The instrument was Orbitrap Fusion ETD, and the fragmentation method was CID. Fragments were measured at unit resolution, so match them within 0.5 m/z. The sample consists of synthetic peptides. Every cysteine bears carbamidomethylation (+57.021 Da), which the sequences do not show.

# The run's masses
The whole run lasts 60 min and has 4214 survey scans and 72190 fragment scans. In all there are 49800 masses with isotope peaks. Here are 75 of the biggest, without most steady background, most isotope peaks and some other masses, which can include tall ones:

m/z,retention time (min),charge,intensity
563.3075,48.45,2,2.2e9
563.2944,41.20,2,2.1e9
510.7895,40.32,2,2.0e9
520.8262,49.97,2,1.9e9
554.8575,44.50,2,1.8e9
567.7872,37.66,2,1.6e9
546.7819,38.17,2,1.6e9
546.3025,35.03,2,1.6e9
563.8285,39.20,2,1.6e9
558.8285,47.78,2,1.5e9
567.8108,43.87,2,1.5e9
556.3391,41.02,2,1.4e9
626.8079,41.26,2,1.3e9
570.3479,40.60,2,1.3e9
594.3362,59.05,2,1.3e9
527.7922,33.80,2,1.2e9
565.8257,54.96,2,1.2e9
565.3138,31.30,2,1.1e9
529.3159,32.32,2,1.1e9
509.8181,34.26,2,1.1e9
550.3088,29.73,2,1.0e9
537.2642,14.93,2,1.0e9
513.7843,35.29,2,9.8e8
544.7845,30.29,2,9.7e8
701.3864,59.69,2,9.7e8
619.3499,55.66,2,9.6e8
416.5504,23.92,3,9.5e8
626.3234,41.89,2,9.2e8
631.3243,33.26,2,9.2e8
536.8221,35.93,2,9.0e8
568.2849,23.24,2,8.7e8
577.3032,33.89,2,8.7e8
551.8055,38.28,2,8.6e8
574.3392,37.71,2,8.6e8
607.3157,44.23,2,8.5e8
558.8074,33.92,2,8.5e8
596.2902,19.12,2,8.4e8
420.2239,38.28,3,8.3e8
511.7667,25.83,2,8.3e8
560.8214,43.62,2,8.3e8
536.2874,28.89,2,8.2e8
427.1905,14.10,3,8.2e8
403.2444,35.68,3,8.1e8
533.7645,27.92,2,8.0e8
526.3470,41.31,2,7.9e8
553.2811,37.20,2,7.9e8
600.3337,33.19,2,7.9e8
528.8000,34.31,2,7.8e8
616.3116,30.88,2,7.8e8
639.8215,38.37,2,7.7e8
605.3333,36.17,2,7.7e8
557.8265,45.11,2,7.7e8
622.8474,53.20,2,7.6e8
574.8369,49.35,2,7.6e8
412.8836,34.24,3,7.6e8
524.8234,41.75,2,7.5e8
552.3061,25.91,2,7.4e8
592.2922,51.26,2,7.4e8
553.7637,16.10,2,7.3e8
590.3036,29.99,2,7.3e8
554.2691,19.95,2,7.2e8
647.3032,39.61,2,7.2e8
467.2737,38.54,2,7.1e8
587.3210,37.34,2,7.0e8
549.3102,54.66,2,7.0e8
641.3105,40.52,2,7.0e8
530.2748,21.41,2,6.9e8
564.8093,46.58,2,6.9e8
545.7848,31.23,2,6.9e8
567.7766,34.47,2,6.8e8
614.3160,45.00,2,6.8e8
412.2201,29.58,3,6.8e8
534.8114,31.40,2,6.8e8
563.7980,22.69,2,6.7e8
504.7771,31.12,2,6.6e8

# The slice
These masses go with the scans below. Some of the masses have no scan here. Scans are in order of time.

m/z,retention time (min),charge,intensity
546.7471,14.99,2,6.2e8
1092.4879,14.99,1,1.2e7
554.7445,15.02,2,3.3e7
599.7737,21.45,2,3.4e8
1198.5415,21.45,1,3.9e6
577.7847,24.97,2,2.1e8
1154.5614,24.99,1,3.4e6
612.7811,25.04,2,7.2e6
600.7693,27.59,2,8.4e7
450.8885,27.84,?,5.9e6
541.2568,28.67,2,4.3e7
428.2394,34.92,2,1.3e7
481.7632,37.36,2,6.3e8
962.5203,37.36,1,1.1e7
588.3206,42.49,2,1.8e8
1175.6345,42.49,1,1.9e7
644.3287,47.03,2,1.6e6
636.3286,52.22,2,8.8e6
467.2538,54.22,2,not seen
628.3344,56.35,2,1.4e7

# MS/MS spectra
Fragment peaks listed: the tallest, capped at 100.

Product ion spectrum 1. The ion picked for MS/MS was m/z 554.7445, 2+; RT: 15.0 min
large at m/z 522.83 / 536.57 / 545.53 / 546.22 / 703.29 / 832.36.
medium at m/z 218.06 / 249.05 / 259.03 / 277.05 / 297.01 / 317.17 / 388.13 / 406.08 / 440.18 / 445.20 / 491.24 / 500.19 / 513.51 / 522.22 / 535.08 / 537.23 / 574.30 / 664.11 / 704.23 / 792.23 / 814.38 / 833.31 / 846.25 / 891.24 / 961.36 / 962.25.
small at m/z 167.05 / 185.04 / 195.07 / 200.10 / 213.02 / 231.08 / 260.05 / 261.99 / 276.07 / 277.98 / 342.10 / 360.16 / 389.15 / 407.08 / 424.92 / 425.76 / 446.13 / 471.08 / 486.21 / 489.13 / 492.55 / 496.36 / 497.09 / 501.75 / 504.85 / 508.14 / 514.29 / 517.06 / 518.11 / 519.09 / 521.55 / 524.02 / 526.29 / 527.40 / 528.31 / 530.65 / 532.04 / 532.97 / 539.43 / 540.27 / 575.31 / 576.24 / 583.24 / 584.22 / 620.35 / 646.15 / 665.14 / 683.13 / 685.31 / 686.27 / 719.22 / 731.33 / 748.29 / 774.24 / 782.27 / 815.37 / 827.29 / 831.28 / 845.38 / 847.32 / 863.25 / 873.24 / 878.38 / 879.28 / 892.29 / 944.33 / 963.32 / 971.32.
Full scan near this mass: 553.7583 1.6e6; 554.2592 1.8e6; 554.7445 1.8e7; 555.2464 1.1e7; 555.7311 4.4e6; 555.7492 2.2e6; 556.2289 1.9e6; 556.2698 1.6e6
Proposed sequence: M[Oxidation]EEEEGAVAK (prob. 99%)
Explained peaks:
  218.06 y2+
  317.17 y3+
  445.20 y5+
  574.30 y6+
  703.29 y7+
  832.36 y8+
  961.36 y9+
  277.05 b2+
  406.08 b3+
  535.08 b4+
  664.11 b5+
  792.23 b7+
  891.24 b8+
  962.25 b9+
  685.31 y7-H2O+
  814.38 y8-H2O+
  259.03 b2-H2O+
  517.06 b4-H2O+
  774.24 b7-H2O+
  873.24 b8-H2O+
  249.05 a2+
  545.53 precursor-H2O++
  407.08 b3+ 13C
  446.13 y5+ 13C
  575.31 y6+ 13C
  665.14 b5+ 13C
  704.23 y7+ 13C
  833.31 y8+ 13C
  892.29 b8+ 13C
  963.32 b9+ 13C

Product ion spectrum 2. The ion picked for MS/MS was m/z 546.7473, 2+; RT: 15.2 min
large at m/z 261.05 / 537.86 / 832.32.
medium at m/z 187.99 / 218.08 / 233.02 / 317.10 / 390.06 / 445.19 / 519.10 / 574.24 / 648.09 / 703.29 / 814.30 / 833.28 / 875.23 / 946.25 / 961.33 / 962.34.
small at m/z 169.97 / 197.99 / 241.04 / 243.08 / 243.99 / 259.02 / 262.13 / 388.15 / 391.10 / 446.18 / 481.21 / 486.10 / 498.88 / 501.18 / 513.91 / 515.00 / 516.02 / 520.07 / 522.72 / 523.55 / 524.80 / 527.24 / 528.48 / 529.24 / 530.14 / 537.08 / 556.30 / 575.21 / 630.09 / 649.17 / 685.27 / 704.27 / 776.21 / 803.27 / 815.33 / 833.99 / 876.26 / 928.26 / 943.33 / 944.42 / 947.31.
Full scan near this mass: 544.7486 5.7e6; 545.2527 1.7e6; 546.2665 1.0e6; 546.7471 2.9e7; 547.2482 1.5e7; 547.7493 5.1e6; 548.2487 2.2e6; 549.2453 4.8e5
Compared with scan 1, the neutral mass is about 15.99 Da lighter. Recurring here: that scan's y2+, y3+, y5+, y6+, y7+, y8+ and y9+. Shifted by that mass: that scan's b2+ to 261.05, b3+ to 390.06, b4+ to 519.10, b5+ to 648.09, b7+ to 776.21.
Proposed sequence: MEEEEGAVAK (prob. 99%)
Explained peaks:
  218.08 y2+
  317.10 y3+
  388.15 y4+
  445.19 y5+
  574.24 y6+
  703.29 y7+
  832.32 y8+
  961.33 y9+
  481.21 y9++
  261.05 b2+
  390.06 b3+
  519.10 b4+
  648.09 b5+
  776.21 b7+
  875.23 b8+
  946.25 b9+
  814.30 y8-H2O+
  943.33 y9-H2O+
  243.99 b2-NH3+
  233.02 a2+
  537.86 precursor-H2O++
  391.10 b3+ 13C
  446.18 y5+ 13C
  520.07 b4+ 13C
  575.21 y6+ 13C
  649.17 b5+ 13C
  704.27 y7+ 13C
  833.28 y8+ 13C
  876.26 b8+ 13C
  947.31 b9+ 13C
  962.34 y9+ 13C

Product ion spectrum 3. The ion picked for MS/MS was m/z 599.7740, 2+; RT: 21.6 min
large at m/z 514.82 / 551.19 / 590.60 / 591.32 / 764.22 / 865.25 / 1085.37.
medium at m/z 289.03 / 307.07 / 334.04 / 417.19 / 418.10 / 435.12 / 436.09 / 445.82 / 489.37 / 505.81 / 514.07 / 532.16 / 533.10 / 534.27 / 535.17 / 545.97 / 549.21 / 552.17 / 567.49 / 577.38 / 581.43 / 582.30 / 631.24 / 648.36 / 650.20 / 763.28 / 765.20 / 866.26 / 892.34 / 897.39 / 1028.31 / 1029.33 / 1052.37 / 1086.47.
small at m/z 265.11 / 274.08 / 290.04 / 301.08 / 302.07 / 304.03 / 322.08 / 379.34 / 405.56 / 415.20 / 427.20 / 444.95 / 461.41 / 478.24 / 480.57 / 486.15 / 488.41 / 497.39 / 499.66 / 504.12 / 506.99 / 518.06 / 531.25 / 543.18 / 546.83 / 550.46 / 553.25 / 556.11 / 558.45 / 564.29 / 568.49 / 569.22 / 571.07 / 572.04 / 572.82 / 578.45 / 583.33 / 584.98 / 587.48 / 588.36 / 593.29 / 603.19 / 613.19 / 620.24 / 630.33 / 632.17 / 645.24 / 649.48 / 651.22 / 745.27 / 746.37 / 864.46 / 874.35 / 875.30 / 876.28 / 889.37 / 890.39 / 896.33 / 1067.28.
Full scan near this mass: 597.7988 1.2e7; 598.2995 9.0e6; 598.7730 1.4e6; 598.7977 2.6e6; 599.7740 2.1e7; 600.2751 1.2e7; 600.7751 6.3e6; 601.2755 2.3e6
Proposed sequence: IGYTNVDECK (prob. 99%)
Explained peaks:
  307.07 y2+
  436.09 y3+
  551.19 y4+
  650.20 y5+
  764.22 y6+
  865.25 y7+
  1028.31 y8+
  514.82 y8++
  1085.37 y9+
  334.04 b3+
  435.12 b4+
  549.21 b5+
  648.36 b6+
  763.28 b7+
  892.34 b8+
  1052.37 b9+
  289.03 y2-H2O+
  505.81 y8-H2O++
  417.19 b4-H2O+
  531.25 b5-H2O+
  532.16 b5-NH3+
  630.33 b6-H2O+
  631.24 b6-NH3+
  745.27 b7-H2O+
  874.35 b8-H2O+
  875.30 b8-NH3+
  620.24 a6+
  418.10 y3-H2O+ or b4-NH3+
  590.60 precursor-H2O++
  552.17 y4+ 13C
  649.48 b6+ 13C
  651.22 y5+ 13C
  765.20 y6+ 13C
  866.26 y7+ 13C
  876.28 b8-NH3+ 13C
  1029.33 y8+ 13C
  1086.47 y9+ 13C

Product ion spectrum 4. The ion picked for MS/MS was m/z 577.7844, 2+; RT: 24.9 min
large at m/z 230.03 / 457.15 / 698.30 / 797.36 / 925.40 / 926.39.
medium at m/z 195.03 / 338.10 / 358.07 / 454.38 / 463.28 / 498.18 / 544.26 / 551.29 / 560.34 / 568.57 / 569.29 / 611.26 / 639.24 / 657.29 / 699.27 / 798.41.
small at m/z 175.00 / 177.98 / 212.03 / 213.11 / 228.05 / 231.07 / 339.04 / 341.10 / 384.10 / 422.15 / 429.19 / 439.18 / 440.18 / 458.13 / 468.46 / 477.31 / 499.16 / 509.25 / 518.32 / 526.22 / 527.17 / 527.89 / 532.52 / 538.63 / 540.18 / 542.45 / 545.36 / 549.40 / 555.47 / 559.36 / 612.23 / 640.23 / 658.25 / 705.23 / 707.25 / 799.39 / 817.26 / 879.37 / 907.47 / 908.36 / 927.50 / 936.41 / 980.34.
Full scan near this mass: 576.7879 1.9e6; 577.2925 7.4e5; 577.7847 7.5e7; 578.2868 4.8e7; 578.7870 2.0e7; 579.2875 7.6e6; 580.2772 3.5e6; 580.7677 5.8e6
Proposed sequence: TQQVSLCYR (prob. 99%)
Explained peaks:
  338.10 y2+
  498.18 y3+
  611.26 y4+
  698.30 y5+
  797.36 y6+
  925.40 y7+
  463.28 y7++
  230.03 b2+
  358.07 b3+
  457.15 b4+
  544.26 b5+
  657.29 b6+
  817.26 b7+
  980.34 b8+
  212.03 b2-H2O+
  439.18 b4-H2O+
  440.18 b4-NH3+
  526.22 b5-H2O+
  639.24 b6-H2O+
  429.19 a4+
  568.57 precursor-H2O++
  458.13 b4+ 13C
  499.16 y3+ 13C
  612.23 y4+ 13C
  658.25 b6+ 13C
  699.27 y5+ 13C
  798.41 y6+ 13C
  926.39 y7+ 13C

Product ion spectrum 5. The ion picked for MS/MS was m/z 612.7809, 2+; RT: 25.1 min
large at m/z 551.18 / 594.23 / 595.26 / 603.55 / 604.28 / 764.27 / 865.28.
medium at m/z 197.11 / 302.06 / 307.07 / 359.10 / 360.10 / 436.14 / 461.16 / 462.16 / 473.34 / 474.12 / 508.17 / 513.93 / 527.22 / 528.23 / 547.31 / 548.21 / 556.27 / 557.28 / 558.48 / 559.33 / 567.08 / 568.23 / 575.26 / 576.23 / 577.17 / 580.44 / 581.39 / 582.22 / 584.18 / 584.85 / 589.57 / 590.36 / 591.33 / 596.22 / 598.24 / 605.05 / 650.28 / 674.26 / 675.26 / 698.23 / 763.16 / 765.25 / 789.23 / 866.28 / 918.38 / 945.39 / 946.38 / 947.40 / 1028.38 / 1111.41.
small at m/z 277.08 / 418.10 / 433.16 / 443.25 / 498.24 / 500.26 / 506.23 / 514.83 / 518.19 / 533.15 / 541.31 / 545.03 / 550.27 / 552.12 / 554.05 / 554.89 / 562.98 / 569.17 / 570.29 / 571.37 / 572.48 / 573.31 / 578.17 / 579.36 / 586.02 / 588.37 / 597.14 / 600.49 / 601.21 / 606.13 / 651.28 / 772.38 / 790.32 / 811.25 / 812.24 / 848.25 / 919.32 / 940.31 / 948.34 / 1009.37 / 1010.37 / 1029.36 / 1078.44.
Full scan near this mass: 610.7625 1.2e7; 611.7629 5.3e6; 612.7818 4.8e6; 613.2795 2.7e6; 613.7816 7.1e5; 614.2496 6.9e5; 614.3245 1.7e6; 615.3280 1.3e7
Proposed sequence: none found

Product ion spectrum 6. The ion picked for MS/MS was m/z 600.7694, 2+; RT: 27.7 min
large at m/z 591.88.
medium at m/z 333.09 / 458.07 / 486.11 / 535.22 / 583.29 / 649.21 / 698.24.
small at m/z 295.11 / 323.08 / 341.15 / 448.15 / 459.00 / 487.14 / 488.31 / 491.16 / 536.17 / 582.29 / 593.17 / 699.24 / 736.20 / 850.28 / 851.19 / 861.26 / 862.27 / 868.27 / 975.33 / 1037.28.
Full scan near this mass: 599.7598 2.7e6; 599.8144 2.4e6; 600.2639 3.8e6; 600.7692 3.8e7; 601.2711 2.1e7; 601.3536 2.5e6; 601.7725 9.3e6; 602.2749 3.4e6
Proposed sequence: QPGGYYSDWK (prob. 99%)
Explained peaks:
  333.09 y2+
  448.15 y3+
  535.22 y4+
  698.24 y5+
  861.26 y6+
  975.33 y8+
  488.31 y8++
  868.27 b8+
  323.08 b4-NH3+
  486.11 b5-NH3+
  649.21 b6-NH3+
  736.20 b7-NH3+
  850.28 b8-H2O+
  851.19 b8-NH3+
  1037.28 b9-NH3+
  591.88 precursor-H2O++
  487.14 b5-NH3+ 13C
  536.17 y4+ 13C
  699.24 y5+ 13C
  862.27 y6+ 13C

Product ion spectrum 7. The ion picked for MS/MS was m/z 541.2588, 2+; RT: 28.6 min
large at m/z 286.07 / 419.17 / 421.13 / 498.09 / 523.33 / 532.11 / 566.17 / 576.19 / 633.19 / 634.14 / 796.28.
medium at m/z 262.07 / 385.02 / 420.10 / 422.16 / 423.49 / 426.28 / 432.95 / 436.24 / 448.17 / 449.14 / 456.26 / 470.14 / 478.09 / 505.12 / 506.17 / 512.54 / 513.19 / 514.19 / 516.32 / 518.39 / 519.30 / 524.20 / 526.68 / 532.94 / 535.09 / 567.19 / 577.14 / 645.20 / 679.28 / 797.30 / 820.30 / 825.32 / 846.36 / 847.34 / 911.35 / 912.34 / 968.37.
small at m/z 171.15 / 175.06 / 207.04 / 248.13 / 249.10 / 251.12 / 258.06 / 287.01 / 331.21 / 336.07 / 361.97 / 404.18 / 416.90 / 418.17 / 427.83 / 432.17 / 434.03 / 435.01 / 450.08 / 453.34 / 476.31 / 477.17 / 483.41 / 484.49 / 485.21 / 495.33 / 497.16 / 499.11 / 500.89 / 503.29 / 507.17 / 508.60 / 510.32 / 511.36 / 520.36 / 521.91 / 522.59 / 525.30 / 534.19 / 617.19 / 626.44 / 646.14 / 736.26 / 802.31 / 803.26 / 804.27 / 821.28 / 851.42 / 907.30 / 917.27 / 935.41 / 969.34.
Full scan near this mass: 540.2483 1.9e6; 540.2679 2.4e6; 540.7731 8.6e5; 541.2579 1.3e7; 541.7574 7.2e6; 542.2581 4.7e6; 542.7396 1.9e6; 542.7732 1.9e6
Proposed sequence: LGDYGGAWSR (prob. 99%)
Explained peaks:
  175.06 y1+
  262.07 y2+
  448.17 y3+
  519.30 y4+
  576.19 y5+
  633.19 y6+
  796.28 y7+
  911.35 y8+
  456.26 y8++
  968.37 y9+
  171.15 b2+
  286.07 b3+
  449.14 b4+
  506.17 b5+
  820.30 b8+
  907.30 b9+
  802.31 b8-H2O+
  258.06 a3+
  421.13 a4+
  532.11 precursor-H2O++
  450.08 b4+ 13C
  507.17 b5+ 13C
  520.36 y4+ 13C
  577.14 y5+ 13C
  797.30 y7+ 13C
  821.28 b8+ 13C
  912.34 y8+ 13C
  969.34 y9+ 13C

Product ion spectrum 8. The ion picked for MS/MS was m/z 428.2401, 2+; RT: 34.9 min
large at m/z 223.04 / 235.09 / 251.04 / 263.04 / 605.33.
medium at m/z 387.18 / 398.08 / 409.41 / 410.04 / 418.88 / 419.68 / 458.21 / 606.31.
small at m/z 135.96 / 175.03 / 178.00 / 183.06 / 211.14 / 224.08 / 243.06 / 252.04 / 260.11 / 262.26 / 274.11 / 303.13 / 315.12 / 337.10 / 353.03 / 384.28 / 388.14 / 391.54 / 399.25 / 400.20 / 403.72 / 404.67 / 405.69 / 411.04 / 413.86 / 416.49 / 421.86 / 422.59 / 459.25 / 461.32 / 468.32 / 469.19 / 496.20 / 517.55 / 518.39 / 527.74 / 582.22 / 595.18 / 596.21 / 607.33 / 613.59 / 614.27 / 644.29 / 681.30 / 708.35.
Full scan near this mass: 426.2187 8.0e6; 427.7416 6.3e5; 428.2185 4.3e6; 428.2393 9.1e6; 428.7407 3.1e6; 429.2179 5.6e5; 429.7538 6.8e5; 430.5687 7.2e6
Proposed sequence: SYFAIVR (prob. 99%)
Explained peaks:
  274.11 y2+
  387.18 y3+
  458.21 y4+
  605.33 y5+
  303.13 y5++
  251.04 b2+
  398.08 b3+
  469.19 b4+
  582.22 b5+
  223.04 a2+
  418.88 precursor-H2O++
  135.96 immonium Y
  388.14 y3+ 13C
  399.25 b3+ 13C
  459.25 y4+ 13C
  606.31 y5+ 13C

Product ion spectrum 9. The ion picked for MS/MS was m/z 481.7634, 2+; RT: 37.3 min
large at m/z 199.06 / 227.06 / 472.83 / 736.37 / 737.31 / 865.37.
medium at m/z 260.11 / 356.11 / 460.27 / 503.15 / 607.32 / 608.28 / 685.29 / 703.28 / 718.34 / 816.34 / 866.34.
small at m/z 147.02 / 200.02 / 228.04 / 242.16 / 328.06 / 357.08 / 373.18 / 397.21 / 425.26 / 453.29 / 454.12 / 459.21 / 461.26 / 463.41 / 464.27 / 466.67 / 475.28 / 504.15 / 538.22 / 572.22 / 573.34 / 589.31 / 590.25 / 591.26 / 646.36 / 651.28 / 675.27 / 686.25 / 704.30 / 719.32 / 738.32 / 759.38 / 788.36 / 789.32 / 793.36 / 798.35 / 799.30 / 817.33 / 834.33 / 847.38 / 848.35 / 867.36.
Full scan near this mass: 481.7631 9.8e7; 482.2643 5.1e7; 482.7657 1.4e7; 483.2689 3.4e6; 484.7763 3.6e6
Proposed sequence: PEEFSLLK (prob. 99%)
Explained peaks:
  147.02 y1+
  260.11 y2+
  373.18 y3+
  460.27 y4+
  607.32 y5+
  736.37 y6+
  865.37 y7+
  227.06 b2+
  356.11 b3+
  503.15 b4+
  703.28 b6+
  816.34 b7+
  718.34 y6-H2O+
  847.38 y7-H2O+
  572.22 b5-H2O+
  685.29 b6-H2O+
  798.35 b7-H2O+
  199.06 a2+
  675.27 a6+
  788.36 a7+
  472.83 precursor-H2O++
  357.08 b3+ 13C
  461.26 y4+ 13C
  504.15 b4+ 13C
  573.34 b5-H2O+ 13C
  608.28 y5+ 13C
  704.30 b6+ 13C
  737.31 y6+ 13C
  799.30 b7-H2O+ 13C
  817.33 b7+ 13C
  866.34 y7+ 13C

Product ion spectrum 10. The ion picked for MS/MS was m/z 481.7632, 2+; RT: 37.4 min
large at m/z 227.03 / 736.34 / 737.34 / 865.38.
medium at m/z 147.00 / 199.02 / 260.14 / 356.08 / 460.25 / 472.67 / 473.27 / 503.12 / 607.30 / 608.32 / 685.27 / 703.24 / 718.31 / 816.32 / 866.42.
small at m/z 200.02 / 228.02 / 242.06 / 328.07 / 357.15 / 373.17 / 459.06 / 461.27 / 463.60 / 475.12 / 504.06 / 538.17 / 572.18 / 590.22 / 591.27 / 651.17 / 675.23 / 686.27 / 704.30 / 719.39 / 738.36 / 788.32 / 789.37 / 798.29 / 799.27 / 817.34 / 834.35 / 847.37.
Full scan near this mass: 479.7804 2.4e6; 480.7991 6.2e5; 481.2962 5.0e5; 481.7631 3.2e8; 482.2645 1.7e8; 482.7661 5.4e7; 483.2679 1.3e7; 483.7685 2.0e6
Same precursor as scan 9 and at about the same time. Recurring here: scan 9's b7+, y1+, y2+, y3+, y4+, y5+, y6+ and y7+.
Proposed sequence: PEEFSLLK (prob. 99%)
Explained peaks:
  147.00 y1+
  260.14 y2+
  373.17 y3+
  460.25 y4+
  607.30 y5+
  736.34 y6+
  865.38 y7+
  227.03 b2+
  356.08 b3+
  503.12 b4+
  590.22 b5+
  703.24 b6+
  816.32 b7+
  242.06 y2-H2O+
  718.31 y6-H2O+
  847.37 y7-H2O+
  572.18 b5-H2O+
  685.27 b6-H2O+
  798.29 b7-H2O+
  199.02 a2+
  788.32 a7+
  472.67 precursor-H2O++
  357.15 b3+ 13C
  461.27 y4+ 13C
  504.06 b4+ 13C
  591.27 b5+ 13C
  608.32 y5+ 13C
  704.30 b6+ 13C
  737.34 y6+ 13C
  799.27 b7-H2O+ 13C
  817.34 b7+ 13C
  866.42 y7+ 13C

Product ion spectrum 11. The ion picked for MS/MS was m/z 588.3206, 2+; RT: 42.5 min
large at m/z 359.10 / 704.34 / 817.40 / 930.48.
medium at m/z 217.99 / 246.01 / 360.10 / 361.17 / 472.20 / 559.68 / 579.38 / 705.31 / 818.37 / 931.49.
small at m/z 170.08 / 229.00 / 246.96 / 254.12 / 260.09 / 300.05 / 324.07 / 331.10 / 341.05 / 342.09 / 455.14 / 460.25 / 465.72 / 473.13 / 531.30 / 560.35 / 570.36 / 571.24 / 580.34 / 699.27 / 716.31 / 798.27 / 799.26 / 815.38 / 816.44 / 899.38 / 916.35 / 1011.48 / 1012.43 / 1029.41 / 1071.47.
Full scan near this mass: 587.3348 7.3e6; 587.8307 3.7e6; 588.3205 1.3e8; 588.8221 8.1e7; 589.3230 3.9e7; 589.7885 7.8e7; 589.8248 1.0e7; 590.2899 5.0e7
Proposed sequence: NMILDEVTLK (prob. 99%)
Explained peaks:
  260.09 y2+
  361.17 y3+
  460.25 y4+
  704.34 y6+
  817.40 y7+
  930.48 y8+
  531.30 y9++
  246.01 b2+
  359.10 b3+
  472.20 b4+
  716.31 b6+
  815.38 b7+
  916.35 b8+
  571.24 y5-H2O+
  229.00 b2-NH3+
  341.05 b3-H2O+
  342.09 b3-NH3+
  455.14 b4-NH3+
  1011.48 b9-H2O+
  217.99 a2+
  331.10 a3+
  579.38 precursor-H2O++
  360.10 b3+ 13C
  473.13 b4+ 13C
  705.31 y6+ 13C
  816.44 b7+ 13C
  818.37 y7+ 13C
  931.49 y8+ 13C

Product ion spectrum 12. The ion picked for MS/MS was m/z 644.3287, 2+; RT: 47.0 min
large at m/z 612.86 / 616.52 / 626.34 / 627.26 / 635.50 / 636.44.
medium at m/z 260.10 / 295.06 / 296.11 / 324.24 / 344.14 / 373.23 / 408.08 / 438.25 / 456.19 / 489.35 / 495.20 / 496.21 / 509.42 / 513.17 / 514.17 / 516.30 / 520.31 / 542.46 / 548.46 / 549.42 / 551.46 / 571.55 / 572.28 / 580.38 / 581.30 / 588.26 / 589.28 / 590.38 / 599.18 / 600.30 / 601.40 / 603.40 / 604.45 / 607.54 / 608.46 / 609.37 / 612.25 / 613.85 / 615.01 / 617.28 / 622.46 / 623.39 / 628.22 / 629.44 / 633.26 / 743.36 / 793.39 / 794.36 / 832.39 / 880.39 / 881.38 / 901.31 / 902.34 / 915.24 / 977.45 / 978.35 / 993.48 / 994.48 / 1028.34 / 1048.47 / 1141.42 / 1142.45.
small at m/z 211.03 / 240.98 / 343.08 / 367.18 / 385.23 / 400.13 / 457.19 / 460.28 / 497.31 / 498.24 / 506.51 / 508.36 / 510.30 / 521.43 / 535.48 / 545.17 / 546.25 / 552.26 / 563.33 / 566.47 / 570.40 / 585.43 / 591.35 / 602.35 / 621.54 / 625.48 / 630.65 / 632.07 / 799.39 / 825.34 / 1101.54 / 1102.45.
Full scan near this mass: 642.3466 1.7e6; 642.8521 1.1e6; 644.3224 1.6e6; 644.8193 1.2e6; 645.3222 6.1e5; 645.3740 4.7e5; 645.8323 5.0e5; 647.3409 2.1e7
Proposed sequence: M[Oxidation]M[Oxidation]LSCLFLLK (prob. 99%)
Explained peaks:
  260.10 y2+
  373.23 y3+
  520.31 y4+
  633.26 y5+
  793.39 y6+
  880.39 y7+
  993.48 y8+
  295.06 b2+
  408.08 b3+
  495.20 b4+
  915.24 b7+
  1028.34 b8+
  1141.42 b9+
  635.50 precursor-H2O++
  521.43 y4+ 13C
  794.36 y6+ 13C
  1142.45 b9+ 13C

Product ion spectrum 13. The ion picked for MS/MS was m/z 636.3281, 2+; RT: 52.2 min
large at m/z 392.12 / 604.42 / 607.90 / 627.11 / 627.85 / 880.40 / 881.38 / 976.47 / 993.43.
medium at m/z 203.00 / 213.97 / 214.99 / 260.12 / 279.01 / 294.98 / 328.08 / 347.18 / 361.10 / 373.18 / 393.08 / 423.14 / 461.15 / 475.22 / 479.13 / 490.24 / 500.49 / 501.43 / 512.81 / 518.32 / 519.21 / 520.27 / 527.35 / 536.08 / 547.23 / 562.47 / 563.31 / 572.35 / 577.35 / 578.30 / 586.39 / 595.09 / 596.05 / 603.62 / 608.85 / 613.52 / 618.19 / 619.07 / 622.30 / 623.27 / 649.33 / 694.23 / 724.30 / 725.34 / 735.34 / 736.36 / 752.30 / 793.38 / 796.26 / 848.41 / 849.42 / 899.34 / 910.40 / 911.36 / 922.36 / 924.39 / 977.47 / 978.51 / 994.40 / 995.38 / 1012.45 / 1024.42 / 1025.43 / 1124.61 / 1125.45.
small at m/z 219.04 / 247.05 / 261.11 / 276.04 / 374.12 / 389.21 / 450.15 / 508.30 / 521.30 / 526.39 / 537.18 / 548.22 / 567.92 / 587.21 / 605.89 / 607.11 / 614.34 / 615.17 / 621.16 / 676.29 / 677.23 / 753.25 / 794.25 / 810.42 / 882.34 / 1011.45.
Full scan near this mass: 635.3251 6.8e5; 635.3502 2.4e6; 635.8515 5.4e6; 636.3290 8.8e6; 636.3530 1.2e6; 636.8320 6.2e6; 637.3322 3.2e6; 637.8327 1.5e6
Against scan 12, the neutral mass is about 16.00 Da lighter. Recurring here: that scan's y2+, y3+, y4+, y6+, y7+ and y8+. Shifted by that mass: scan 12's b2+ to 279.01, b3+ to 392.12, b4+ to 479.13, b7+ to 899.34, b8+ to 1012.45.
Proposed sequence: M[Oxidation]MLSCLFLLK (prob. 80%); or MM[Oxidation]LSCLFLLK (prob. 5%)
Explained peaks (first sequence):
  260.12 y2+
  373.18 y3+
  520.27 y4+
  793.38 y6+
  880.40 y7+
  993.43 y8+
  1124.61 y9+
  279.01 b2+
  392.12 b3+
  479.13 b4+
  752.30 b6+
  899.34 b7+
  1012.45 b8+
  1125.45 b9+
  976.47 y8-NH3+
  461.15 b4-H2O+
  621.16 b5-H2O+
  627.11 precursor-H2O++
  393.08 b3+ 13C
  521.30 y4+ 13C
  753.25 b6+ 13C
  794.25 y6+ 13C
  881.38 y7+ 13C
  977.47 y8-NH3+ 13C

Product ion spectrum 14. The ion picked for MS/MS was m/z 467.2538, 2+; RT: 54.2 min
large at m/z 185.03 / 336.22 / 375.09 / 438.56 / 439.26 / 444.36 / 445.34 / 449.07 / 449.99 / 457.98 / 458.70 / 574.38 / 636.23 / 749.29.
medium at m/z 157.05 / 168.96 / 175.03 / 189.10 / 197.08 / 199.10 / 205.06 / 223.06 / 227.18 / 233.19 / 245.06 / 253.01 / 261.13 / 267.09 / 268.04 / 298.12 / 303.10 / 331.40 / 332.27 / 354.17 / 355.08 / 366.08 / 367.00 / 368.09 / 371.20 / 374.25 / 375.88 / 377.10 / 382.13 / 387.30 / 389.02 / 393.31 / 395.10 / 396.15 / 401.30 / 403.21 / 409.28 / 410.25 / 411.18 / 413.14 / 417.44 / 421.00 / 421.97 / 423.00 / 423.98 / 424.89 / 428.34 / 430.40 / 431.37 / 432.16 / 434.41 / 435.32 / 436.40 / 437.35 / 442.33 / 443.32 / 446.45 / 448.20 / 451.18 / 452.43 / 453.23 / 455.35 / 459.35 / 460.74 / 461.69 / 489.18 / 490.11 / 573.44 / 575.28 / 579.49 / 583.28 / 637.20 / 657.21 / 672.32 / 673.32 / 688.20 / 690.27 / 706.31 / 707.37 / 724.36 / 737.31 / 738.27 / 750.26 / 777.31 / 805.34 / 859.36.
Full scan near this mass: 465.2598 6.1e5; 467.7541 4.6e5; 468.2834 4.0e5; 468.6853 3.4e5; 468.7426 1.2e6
Proposed sequence: none found

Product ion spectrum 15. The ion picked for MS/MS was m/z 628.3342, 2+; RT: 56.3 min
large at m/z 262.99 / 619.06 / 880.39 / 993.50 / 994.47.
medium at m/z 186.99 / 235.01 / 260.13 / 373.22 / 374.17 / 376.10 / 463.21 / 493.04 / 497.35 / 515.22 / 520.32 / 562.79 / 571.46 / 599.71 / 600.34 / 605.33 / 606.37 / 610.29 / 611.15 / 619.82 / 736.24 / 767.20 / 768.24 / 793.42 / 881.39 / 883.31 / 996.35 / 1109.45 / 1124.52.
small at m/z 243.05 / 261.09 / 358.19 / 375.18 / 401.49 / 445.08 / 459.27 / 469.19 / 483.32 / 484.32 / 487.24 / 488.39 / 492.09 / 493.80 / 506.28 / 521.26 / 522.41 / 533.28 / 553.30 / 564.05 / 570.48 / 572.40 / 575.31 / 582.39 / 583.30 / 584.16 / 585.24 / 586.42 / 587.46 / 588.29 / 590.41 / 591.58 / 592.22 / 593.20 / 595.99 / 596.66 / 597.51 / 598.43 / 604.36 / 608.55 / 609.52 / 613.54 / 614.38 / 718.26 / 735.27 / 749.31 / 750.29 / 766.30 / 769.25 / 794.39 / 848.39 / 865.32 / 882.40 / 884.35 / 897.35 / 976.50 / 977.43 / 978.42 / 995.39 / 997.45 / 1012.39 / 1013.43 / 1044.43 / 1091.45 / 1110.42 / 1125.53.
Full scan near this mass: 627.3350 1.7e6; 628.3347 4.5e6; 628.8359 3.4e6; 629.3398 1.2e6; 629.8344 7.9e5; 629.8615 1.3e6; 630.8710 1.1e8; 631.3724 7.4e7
Relative to scan 12, this peptide measures about 31.99 Da lighter. Shared peaks include scan 12's y2+, y3+, y4+, y6+, y7+ and y8+. Shifted by that mass: scan 12's b2+ to 262.99, b3+ to 376.10, b4+ to 463.21, b7+ to 883.31, b8+ to 996.35.
Proposed sequence: MMLSCLFLLK (prob. 99%)
Explained peaks:
  260.13 y2+
  373.22 y3+
  520.32 y4+
  793.42 y6+
  880.39 y7+
  993.50 y8+
  497.35 y8++
  1124.52 y9+
  562.79 y9++
  262.99 b2+
  376.10 b3+
  463.21 b4+
  736.24 b6+
  883.31 b7+
  996.35 b8+
  1109.45 b9+
  976.50 y8-NH3+
  445.08 b4-H2O+
  718.26 b6-H2O+
  865.32 b7-H2O+
  978.42 b8-H2O+
  1091.45 b9-H2O+
  235.01 a2+
  619.06 precursor-H2O++
  521.26 y4+ 13C
  794.39 y6+ 13C
  881.39 y7+ 13C
  884.35 b7+ 13C
  977.43 y8-NH3+ 13C
  994.47 y8+ 13C
  997.45 b8+ 13C
  1110.42 b9+ 13C
  1125.53 y9+ 13C

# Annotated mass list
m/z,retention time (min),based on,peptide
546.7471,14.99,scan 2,MEEEEGAVAK
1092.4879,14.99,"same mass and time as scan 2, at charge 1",MEEEEGAVAK
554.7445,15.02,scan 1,M[Oxidation]EEEEGAVAK
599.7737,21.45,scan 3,IGYTNVDECK
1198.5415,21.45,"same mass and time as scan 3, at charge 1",IGYTNVDECK
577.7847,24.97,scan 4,TQQVSLCYR
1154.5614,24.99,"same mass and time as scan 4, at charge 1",TQQVSLCYR
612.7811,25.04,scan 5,unassigned
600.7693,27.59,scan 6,QPGGYYSDWK
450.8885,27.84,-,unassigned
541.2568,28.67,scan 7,LGDYGGAWSR
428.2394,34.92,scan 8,SYFAIVR
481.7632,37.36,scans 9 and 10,PEEFSLLK
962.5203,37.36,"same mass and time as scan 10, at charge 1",PEEFSLLK
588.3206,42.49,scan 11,NMILDEVTLK
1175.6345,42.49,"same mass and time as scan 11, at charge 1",NMILDEVTLK
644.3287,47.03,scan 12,M[Oxidation]M[Oxidation]LSCLFLLK
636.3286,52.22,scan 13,M[Oxidation]MLSCLFLLK (site uncertain)
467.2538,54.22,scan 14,unassigned
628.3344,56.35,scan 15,MMLSCLFLLK